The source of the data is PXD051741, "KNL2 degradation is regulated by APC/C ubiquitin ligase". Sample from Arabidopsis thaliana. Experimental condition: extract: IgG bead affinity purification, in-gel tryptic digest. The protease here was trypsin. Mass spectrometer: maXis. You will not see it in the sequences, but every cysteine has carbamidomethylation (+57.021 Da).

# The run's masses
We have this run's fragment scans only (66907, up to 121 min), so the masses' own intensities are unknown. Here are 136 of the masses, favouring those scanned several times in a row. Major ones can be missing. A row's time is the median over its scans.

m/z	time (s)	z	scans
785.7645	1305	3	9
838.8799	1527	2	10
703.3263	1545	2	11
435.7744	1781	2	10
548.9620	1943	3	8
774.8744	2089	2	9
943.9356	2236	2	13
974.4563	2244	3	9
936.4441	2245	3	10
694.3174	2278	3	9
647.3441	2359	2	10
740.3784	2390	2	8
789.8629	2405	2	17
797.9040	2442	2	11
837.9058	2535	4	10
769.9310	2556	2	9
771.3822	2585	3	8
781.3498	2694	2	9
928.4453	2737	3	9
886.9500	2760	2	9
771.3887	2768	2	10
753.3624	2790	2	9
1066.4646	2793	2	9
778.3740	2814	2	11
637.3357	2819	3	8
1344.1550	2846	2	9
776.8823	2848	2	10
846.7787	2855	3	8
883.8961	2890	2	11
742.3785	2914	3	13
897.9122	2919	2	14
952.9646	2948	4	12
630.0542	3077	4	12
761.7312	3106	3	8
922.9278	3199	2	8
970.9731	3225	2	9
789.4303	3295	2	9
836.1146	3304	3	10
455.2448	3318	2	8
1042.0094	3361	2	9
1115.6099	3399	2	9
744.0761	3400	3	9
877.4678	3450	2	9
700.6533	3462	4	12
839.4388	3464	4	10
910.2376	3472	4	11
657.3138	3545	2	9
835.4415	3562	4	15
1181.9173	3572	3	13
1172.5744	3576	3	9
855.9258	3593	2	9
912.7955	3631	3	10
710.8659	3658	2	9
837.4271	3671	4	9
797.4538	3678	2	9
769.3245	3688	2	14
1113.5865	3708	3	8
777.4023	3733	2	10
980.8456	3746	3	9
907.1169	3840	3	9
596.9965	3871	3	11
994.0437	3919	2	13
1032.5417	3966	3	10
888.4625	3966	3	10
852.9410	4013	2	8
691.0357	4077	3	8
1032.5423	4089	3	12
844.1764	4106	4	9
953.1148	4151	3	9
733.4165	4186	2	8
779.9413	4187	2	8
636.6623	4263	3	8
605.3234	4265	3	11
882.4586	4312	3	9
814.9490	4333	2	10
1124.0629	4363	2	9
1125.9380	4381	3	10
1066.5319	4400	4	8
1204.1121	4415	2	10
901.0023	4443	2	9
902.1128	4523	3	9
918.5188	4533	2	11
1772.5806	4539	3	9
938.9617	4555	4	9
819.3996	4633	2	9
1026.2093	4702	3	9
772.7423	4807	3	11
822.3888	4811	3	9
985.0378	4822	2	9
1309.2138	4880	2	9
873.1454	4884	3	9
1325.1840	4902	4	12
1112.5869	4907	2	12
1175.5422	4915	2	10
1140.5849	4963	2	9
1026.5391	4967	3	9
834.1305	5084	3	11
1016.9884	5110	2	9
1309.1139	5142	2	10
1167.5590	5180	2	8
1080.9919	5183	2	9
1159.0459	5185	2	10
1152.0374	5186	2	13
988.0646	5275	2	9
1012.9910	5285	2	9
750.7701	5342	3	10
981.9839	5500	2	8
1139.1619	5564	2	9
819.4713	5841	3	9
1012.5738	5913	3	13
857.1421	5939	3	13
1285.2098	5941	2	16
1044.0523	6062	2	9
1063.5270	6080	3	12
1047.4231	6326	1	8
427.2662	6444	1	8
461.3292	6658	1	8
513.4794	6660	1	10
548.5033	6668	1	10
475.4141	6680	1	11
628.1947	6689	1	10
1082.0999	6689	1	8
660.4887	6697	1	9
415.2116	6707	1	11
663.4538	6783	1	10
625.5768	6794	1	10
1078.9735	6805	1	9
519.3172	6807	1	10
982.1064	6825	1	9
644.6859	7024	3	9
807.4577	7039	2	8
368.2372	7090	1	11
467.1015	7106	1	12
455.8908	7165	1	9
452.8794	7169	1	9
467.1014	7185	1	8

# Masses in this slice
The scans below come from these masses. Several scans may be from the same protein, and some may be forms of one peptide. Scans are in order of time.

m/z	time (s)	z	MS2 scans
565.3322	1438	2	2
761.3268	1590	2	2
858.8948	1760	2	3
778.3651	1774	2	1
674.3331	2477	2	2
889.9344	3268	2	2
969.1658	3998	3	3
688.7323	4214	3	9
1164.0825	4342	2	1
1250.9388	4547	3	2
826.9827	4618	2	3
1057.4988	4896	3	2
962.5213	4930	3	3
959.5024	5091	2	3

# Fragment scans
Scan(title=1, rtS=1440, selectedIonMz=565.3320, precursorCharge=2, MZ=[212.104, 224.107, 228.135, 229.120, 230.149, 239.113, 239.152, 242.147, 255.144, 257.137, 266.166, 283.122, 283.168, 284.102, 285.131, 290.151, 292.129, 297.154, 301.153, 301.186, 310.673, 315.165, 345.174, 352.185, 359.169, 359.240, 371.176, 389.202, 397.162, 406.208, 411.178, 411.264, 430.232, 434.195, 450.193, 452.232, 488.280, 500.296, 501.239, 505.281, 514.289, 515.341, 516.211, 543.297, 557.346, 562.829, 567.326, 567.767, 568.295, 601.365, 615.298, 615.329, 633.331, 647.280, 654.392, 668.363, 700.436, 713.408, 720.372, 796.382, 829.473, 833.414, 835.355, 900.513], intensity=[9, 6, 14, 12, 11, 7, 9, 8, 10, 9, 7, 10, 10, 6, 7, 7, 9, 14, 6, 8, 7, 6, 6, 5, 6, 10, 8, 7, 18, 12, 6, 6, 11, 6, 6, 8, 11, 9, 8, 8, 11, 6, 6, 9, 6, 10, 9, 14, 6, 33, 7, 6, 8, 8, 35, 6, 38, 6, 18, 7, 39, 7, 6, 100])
Peak identities: 900.513 [y8], 829.473 [y7], 700.436 [y6], 601.365 [y5], 488.280 [y4], 430.232 [b4], 230.149 [b2], 359.240 [y3], 301.186 [b3]
Leading candidate: TKAEVIEIAR
Posterior probability: 99%
From: 2-isopropylmalate synthase 1, chloroplastic (IPMS1, Q9LPR4)

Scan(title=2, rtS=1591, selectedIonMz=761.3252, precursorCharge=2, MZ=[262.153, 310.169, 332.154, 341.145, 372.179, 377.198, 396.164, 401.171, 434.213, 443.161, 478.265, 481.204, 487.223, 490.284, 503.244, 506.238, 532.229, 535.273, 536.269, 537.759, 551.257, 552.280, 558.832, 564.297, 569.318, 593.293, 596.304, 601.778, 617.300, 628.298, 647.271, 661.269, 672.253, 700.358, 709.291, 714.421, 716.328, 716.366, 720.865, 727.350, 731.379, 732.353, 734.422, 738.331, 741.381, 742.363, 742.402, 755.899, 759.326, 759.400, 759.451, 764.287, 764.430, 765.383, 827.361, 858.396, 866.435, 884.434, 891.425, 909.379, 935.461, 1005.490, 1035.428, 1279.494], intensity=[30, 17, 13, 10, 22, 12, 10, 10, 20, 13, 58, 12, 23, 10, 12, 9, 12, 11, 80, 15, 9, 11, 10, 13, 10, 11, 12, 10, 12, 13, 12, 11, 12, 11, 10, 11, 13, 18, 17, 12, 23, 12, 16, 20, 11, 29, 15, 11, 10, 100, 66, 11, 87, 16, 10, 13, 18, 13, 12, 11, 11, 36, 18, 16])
Peak identities: 478.265 [y4], 1035.428 [y9], 1279.494 [y11], 593.293 [y5], 341.145 [b3-NH3]
Leading candidate: NKDEPDDDDPFSK
Posterior probability: 70%
From: Probable WRKY transcription factor 20 (WRKY20, Q93WV0), if the peptide is right

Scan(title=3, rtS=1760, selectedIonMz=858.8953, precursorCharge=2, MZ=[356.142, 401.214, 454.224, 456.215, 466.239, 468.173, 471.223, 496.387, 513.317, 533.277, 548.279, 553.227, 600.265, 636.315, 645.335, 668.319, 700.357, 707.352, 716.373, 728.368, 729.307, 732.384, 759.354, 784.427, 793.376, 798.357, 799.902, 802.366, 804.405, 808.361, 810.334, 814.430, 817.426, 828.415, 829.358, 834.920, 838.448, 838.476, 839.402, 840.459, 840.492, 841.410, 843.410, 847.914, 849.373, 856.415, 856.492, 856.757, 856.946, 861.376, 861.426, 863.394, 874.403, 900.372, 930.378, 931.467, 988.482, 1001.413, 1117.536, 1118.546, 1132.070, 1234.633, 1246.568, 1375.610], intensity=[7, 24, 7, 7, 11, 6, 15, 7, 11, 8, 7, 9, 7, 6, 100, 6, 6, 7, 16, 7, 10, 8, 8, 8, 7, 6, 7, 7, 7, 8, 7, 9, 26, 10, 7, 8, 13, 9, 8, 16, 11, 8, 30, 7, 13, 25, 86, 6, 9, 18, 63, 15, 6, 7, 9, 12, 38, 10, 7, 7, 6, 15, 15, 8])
Peak identities: 645.335 [y5], 988.482 [y9], 817.426 [y7], 401.214 [y3], 716.373 [y6], 471.223 [b5], 1246.568 [y11], 931.467 [y8], 466.239 [y8²⁺], 729.307 [b7], 1001.413 [b10], 1375.610 [y12], 1118.546 [y10 13C], 600.265 [b6], 1117.536 [y10], 548.279 [y4], 900.372 [b9]
Leading candidate: AAAQEEEGNTAPFPER
Posterior probability: 99%
From: non-specific serine/threonine protein kinase (AT9943_LOCUS10940, A0A7G2EPX0)

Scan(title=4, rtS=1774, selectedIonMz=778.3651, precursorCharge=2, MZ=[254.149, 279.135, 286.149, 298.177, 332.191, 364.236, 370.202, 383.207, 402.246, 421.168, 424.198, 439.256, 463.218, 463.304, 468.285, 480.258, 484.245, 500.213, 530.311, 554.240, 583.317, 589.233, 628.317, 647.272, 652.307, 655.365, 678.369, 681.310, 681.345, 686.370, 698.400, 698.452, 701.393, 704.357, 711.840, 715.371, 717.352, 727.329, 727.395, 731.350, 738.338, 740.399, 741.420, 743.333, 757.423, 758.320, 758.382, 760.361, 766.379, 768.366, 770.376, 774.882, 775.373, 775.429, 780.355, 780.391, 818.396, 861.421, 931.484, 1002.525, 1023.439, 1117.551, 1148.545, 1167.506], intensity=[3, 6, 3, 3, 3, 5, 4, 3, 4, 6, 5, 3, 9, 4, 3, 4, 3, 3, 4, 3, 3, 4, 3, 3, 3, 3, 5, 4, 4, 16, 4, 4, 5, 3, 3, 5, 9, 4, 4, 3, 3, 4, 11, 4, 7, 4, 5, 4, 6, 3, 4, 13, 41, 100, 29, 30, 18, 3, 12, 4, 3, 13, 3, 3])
Peak identities: 818.396 [y7], 1117.551 [y10], 931.484 [y8], 717.352 [y6], 421.168 [b4-H2O], 402.246 [y3], 1002.525 [y9], 738.338 [b7], 286.149 [y2-NH3]
Leading candidate: YSSTN(deam)AITGEEVQR
Posterior probability: 90%
From: 2-isopropylmalate synthase 1, chloroplastic (IPMS1, Q9LPR4)

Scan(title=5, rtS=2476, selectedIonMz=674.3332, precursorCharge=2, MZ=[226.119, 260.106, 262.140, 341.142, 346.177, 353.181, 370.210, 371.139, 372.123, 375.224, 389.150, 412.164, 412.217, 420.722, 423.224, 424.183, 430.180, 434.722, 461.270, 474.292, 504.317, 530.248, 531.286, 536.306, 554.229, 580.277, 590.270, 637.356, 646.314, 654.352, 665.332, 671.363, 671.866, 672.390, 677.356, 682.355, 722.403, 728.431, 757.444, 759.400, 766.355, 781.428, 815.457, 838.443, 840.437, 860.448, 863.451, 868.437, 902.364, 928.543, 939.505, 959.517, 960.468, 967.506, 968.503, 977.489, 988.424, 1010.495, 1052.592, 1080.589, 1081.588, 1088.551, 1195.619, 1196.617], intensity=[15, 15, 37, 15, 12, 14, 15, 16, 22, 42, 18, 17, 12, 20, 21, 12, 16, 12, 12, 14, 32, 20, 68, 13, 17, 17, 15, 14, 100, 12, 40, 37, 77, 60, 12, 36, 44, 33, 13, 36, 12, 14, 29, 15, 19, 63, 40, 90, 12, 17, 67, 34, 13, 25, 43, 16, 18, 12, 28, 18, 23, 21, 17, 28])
Peak identities: 646.314 [y6], 531.286 [y5], 860.448 [y8], 665.332 [precursor-H2O²⁺], 759.400 [y7], 959.517 [y9], 372.123 [b3-NH3], 1088.551 [y10], 389.150 [b3], 371.139 [b3-H2O], 260.106 [b2]
Leading candidate: QMEVTIN(deam)GIGER
Posterior probability: 99%
From: 2-isopropylmalate synthase 1, chloroplastic (IPMS1, Q9LPR4)

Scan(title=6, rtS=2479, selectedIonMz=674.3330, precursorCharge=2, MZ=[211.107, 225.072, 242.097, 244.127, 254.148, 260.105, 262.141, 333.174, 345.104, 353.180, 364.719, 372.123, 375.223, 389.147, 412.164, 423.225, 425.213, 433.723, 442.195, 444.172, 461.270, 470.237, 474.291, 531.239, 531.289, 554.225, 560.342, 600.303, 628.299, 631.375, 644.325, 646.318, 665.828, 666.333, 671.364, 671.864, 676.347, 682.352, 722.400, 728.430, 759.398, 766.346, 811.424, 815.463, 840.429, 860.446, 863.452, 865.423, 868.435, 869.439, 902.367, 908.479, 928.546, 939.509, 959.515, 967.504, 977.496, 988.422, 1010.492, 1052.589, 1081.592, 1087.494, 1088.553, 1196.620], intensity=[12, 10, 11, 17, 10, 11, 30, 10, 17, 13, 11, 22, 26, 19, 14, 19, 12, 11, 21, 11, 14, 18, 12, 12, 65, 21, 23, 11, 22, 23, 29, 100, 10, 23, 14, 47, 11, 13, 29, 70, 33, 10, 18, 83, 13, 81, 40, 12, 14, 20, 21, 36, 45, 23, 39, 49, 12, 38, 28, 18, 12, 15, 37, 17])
The same precursor as scan 5 and at about the same time. Shared peaks include scan 5's b2, b3, y5, y6, y7, y8, y9 and y10.
Peak identities: 646.318 [y6], 860.446 [y8], 531.289 [y5], 959.515 [y9], 1088.553 [y10], 759.398 [y7], 628.299 [y6-H2O], 372.123 [b3-NH3], 389.147 [b3], 260.105 [b2], 242.097 [b2-H2O]
Leading candidate: QMEVTIN(deam)GIGER
Posterior probability: 99%
From: 2-isopropylmalate synthase 1, chloroplastic (IPMS1, Q9LPR4)

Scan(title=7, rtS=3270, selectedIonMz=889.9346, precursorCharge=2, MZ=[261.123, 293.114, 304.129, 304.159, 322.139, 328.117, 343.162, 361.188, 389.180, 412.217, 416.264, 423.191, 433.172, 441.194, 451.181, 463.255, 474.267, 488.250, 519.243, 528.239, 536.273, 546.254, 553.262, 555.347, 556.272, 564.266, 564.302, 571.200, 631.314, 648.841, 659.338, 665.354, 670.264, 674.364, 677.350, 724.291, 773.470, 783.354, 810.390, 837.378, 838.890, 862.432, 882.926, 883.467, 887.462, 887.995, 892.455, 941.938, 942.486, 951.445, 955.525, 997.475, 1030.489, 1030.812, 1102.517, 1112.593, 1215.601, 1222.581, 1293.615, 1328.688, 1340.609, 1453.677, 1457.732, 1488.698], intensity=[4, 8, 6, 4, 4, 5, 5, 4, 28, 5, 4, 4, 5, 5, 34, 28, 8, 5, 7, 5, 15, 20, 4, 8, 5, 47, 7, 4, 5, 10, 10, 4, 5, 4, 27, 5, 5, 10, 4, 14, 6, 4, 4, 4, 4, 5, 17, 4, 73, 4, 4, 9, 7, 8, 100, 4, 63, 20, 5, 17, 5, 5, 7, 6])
Peak identities: 1102.517 [y9], 942.486 [y8], 1215.601 [y10], 564.266 [b5], 451.181 [b4], 677.350 [b6], 546.254 [b5-H2O], 1328.688 [y11], 536.273 [a5], 837.378 [b7], 659.338 [b6-H2O], 293.114 [int YE], 474.267 [y4], 1457.732 [y12], 304.129 [b3-H2O], 433.172 [b4-H2O], 322.139 [b3], 304.159 [y2]
Leading candidate: GTYEIICPEEIGLER
Posterior probability: 99%
From: 2-isopropylmalate synthase 1, chloroplastic (IPMS1, Q9LPR4)

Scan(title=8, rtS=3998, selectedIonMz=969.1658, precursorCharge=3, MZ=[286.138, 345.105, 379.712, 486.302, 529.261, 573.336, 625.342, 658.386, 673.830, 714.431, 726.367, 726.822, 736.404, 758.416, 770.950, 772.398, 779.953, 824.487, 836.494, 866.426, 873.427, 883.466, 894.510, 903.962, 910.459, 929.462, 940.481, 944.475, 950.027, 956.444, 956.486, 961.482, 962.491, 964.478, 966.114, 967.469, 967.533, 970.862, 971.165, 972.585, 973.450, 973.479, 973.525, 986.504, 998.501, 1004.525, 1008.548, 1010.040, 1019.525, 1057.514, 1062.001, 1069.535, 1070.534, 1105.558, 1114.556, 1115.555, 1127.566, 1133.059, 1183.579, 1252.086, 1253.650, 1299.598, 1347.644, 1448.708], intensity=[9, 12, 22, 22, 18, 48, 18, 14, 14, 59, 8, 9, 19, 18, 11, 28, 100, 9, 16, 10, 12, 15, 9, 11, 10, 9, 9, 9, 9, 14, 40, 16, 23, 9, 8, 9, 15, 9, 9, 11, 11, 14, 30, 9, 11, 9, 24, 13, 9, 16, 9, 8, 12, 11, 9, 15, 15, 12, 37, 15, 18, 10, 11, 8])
Peak identities: -
Leading candidate: no confident match

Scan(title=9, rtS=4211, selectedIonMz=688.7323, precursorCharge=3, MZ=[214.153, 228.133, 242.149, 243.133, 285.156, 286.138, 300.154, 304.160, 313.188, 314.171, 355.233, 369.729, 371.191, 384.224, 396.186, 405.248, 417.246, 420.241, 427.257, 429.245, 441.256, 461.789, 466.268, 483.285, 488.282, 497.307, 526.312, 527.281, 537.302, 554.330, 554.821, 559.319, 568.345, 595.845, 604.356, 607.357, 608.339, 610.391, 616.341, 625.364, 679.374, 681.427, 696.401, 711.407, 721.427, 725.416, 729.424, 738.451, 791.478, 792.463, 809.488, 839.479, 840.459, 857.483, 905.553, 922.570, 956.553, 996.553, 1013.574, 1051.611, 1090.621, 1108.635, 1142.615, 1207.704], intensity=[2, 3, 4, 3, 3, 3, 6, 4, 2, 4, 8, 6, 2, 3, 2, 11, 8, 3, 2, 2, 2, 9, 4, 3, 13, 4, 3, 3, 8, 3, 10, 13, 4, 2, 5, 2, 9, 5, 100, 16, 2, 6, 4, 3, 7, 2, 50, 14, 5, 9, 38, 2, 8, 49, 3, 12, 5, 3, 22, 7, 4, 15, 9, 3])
Peak identities: 809.488 [b9], 738.451 [b8], 405.248 [b9²⁺], 608.339 [y17³⁺], 792.463 [b9-NH3], 537.302 [y9²⁺], 721.427 [b8-NH3], 369.729 [b8²⁺], 791.478 [b9-H2O], 1090.621 [b12], 242.149 [b3], 228.133 [b5²⁺], 214.153 [a3]
Leading candidate: AVARGAIVAQ(-nh3)AVAMVLEKQR
Posterior probability: 20%
Could also be: AVARGAVIAQ(-nh3)AVAMVLEKQR 15%
The peaks leave doubt about the order of one residue pair.
From: hypothetical protein (AT9943_LOCUS7649, A0A7G2EBP1), if the peptide is right

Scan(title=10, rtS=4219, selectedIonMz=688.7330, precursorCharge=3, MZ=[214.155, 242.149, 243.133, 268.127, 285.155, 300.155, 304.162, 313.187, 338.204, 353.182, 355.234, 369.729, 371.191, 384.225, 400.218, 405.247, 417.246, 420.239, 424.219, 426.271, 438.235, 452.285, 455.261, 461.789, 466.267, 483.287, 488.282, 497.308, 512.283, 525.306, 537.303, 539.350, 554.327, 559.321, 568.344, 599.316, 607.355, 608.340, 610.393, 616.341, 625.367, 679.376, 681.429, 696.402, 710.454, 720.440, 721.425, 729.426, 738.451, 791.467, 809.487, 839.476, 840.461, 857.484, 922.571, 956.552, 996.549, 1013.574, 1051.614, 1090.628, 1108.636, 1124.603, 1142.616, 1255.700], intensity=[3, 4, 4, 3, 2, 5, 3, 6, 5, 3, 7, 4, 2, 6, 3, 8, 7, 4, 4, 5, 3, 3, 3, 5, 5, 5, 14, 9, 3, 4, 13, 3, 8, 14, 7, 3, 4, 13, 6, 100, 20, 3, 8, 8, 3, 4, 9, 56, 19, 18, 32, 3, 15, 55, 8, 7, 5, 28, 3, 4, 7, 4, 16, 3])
Peak identities: 809.487 [b9], 738.451 [b8], 608.340 [y17³⁺], 537.303 [y9²⁺], 721.425 [b8-NH3], 405.247 [b9²⁺], 1090.628 [b12], 242.149 [b3], 720.440 [b8-H2O], 369.729 [b8²⁺], 438.235 [b5-NH3], 455.261 [b5], 214.155 [a3], 710.454 [a8]
Leading candidate: AVARGAIVAQ(-nh3)AVAMVLEKQR
Posterior probability: 20%
Could also be: AVARGAVIAQ(-nh3)AVAMVLEKQR 5%; AVARGAIVAQAVAMVLEKQ(-nh3)R 5%
From: hypothetical protein (AT9943_LOCUS7649, A0A7G2EBP1), if the peptide is right

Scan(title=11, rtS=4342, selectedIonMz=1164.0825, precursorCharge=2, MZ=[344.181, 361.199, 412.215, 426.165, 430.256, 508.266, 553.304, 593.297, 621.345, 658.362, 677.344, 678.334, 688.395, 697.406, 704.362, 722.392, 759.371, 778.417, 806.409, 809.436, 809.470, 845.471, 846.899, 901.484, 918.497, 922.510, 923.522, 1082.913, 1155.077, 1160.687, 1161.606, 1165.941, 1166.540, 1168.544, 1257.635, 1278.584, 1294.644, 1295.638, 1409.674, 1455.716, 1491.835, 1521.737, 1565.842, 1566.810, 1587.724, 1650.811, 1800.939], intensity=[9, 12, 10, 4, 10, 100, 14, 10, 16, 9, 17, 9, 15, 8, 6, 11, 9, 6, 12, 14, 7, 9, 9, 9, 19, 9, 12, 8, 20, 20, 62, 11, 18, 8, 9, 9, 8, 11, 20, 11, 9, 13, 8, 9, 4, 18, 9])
Peak identities: 508.266 [y3], 1161.606 [y9-H2O], 1155.077 [precursor-H2O²⁺], 1409.674 [y11], 918.497 [b8], 1650.811 [y13], 677.344 [b6], 621.345 [y4], 809.436 [y6], 361.199 [y2], 1295.638 [y10 13C], 722.392 [y5], 901.484 [b8-NH3], 344.181 [b3], 922.510 [y7], 1294.644 [y10], 1587.724 [b14-H2O]
Leading candidate: LTELGYQLDDEQLSTIFWR
Posterior probability: 99%
From: 2-isopropylmalate synthase 1, chloroplastic (IPMS1, Q9LPR4)

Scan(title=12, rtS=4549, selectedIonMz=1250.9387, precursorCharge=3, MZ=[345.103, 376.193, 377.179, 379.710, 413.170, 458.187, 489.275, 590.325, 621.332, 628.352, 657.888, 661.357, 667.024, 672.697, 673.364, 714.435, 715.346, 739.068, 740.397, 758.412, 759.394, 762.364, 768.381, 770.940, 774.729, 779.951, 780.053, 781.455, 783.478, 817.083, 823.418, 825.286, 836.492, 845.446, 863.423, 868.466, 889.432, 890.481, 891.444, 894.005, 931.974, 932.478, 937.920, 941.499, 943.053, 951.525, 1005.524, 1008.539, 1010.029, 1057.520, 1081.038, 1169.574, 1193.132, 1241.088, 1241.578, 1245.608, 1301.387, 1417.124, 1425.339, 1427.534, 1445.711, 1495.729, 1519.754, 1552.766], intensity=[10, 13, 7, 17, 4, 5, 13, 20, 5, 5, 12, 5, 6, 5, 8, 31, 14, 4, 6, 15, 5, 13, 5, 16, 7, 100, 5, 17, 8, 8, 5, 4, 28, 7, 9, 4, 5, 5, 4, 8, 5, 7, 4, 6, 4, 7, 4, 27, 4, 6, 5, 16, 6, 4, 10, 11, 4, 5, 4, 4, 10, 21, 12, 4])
Peak identities: -
Leading candidate: unidentified

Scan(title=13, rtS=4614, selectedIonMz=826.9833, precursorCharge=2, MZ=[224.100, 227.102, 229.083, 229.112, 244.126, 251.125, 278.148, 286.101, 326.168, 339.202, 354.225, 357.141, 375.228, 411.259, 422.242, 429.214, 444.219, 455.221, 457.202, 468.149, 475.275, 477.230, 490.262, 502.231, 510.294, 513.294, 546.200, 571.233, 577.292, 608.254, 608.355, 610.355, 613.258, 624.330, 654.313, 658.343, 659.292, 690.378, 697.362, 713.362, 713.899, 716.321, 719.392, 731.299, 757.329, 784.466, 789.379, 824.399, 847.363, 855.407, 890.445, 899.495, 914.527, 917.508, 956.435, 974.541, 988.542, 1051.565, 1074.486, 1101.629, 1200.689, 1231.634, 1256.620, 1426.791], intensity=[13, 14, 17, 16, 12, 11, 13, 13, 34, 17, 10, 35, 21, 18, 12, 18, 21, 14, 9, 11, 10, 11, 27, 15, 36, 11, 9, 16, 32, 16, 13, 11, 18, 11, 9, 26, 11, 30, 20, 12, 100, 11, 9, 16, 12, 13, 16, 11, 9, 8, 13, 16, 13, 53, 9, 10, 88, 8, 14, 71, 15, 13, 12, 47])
Peak identities: 713.899 [y13²⁺], 988.542 [y9], 1101.629 [y10], 917.508 [y8], 1426.791 [y13], 510.294 [int PEVLA], 326.168 [int PEV], 577.292 [y5], 690.378 [y6], 490.262 [y4], 899.495 [y8-H2O], 1200.689 [y11]
Leading candidate: IIPEVLANILSDSLR
Posterior probability: 99%
From: Protein phosphatase 2C 70 (KAPP, P46014)

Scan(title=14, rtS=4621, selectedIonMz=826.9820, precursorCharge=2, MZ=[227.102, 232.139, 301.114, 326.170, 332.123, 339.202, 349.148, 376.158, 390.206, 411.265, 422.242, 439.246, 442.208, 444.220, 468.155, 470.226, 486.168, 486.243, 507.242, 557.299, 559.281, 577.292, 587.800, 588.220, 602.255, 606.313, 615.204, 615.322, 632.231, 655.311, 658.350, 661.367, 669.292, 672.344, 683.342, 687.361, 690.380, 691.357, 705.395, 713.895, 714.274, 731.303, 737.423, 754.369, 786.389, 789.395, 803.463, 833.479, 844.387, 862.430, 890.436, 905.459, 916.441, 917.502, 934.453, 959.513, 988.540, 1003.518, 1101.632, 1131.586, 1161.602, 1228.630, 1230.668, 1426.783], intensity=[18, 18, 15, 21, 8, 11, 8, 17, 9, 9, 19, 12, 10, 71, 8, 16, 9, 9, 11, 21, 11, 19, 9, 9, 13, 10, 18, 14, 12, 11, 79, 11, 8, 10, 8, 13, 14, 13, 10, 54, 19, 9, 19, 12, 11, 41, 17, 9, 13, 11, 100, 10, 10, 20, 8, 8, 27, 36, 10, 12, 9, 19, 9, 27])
The same precursor as scan 13 and at about the same time. Recurring here: that scan's y5, y6, y8, y9, y10, y13 and y13²⁺.
Peak identities: 713.895 [y13²⁺], 1426.783 [y13], 988.540 [y9], 917.502 [y8], 577.292 [y5], 803.463 [y7], 690.380 [y6], 559.281 [y5-H2O], 1101.632 [y10], 833.479 [b8-NH3]
Leading candidate: IIPEVLANILSDSLR
Posterior probability: 98%
From: Protein phosphatase 2C 70 (KAPP, P46014)
Probably mixed in: GNEMAEVLM(ox)DFPQLTMTLPDGR, 3+, precursor 827.72. Ions: 232.139 [y2], 301.114 [b3], 444.220 [y4], 557.299 [y5], 632.231 [b6], 658.350 [y6], 731.303 [b7], 789.395 [y7], 844.387 [b8], 890.436 [y8], 1003.518 [y9], 1131.586 [y10], 1228.630 [y11]

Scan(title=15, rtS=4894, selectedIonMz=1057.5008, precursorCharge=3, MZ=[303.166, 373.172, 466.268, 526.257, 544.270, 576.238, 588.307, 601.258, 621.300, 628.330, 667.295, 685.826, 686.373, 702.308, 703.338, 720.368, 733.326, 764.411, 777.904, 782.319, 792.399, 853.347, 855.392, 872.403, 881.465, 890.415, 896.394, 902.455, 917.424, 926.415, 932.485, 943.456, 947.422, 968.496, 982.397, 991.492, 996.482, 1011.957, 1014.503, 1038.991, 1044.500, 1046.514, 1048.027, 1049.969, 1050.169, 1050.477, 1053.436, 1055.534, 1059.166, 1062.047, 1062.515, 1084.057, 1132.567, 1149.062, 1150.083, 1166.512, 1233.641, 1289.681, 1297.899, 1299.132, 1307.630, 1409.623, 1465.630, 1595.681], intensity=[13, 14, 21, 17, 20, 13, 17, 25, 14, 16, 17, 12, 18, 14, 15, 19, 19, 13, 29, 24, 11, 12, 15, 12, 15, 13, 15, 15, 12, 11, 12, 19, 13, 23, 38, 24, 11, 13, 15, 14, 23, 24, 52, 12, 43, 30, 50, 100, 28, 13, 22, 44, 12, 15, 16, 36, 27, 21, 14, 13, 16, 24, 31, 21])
Peak identities: -
Leading candidate: none found

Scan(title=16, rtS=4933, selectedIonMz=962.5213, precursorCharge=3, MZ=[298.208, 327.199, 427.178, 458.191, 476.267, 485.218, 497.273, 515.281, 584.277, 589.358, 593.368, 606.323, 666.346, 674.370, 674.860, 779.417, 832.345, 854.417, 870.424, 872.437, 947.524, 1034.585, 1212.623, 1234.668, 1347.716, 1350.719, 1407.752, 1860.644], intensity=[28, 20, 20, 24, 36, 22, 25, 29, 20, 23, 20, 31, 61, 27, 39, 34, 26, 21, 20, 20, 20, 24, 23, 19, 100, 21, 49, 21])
Peak identities: 1347.716 [y12], 1407.752 [y27²⁺], 476.267 [y4], 515.281 [b6], 674.370 [y12²⁺], 497.273 [b6-H2O], 1034.585 [y9], 589.358 [y5]
Leading candidate: AGATTLNIPDTVGITLPSEFGQLITDLK
Posterior probability: 60%
From: 2-isopropylmalate synthase 1, chloroplastic (IPMS1, Q9LPR4), if the peptide is right

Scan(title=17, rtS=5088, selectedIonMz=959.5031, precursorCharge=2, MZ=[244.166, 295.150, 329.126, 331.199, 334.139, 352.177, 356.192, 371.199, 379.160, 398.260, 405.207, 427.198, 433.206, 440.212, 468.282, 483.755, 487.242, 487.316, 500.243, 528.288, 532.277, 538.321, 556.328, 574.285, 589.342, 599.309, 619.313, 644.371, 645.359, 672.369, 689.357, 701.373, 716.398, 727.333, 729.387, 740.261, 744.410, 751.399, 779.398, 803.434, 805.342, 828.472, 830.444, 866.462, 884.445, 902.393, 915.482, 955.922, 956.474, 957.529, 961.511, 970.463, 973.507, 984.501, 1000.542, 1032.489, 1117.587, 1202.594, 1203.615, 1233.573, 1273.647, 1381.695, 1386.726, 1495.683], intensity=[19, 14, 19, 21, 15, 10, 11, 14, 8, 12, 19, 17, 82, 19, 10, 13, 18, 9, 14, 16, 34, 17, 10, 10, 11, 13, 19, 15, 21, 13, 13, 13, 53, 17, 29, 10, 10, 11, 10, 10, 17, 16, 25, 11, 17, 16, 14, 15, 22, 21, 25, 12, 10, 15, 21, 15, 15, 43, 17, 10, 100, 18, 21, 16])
Peak identities: 1273.647 [y12], 433.206 [b4], 716.398 [b7], 1202.594 [y11], 532.277 [b5], 830.444 [y7], 645.359 [b6], 331.199 [y3], 1386.726 [y13], 1000.542 [y9], 244.166 [y2], 644.371 [y6], 803.434 [b8]
Leading candidate: DVFAVLASDGLWDVVSPK
Posterior probability: 99%
From: Protein phosphatase 2C 70 (KAPP, P46014)

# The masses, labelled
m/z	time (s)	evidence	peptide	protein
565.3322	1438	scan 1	TKAEVIEIAR	IPMS1
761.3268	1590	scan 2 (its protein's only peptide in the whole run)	NKDEPDDDDPFSK (uncertain)	WRKY20, if the peptide is right (rests on one peptide)
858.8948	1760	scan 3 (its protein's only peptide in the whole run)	AAAQEEEGNTAPFPER	non-specific serine/threonine protein kinase (A0A7G2EPX0) (rests on one peptide)
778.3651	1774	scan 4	YSSTN(deam)AITGEEVQR	IPMS1
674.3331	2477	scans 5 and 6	QMEVTIN(deam)GIGER	IPMS1
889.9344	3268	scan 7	GTYEIICPEEIGLER	IPMS1
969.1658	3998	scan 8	unknown	-
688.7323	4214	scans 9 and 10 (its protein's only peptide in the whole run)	AVARGAIVAQ(-nh3)AVAMVLEKQR (only a guess)	hypothetical protein (A0A7G2EBP1), if the peptide is right (rests on one peptide)
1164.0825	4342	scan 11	LTELGYQLDDEQLSTIFWR	IPMS1
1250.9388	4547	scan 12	unknown	-
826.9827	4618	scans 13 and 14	IIPEVLANILSDSLR	KAPP
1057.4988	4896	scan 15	unknown	-
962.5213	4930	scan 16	AGATTLNIPDTVGITLPSEFGQLITDLK (uncertain)	IPMS1, if the peptide is right
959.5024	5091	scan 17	DVFAVLASDGLWDVVSPK	KAPP

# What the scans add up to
- Scans 1, 4, 5, 6, 7 and 11: 5 peptides of 2-isopropylmalate synthase 1, chloroplastic (IPMS1, Q9LPR4). These scans cover residues 206-215, 317-328, 404-418, 439-457 and 572-585 of its 631 residues. Scan 16 may belong here too.
- Scans 13, 14 and 17: 2 peptides of Protein phosphatase 2C 70 (KAPP, P46014). These scans cover residues 360-374 and 513-530 of its 581 residues.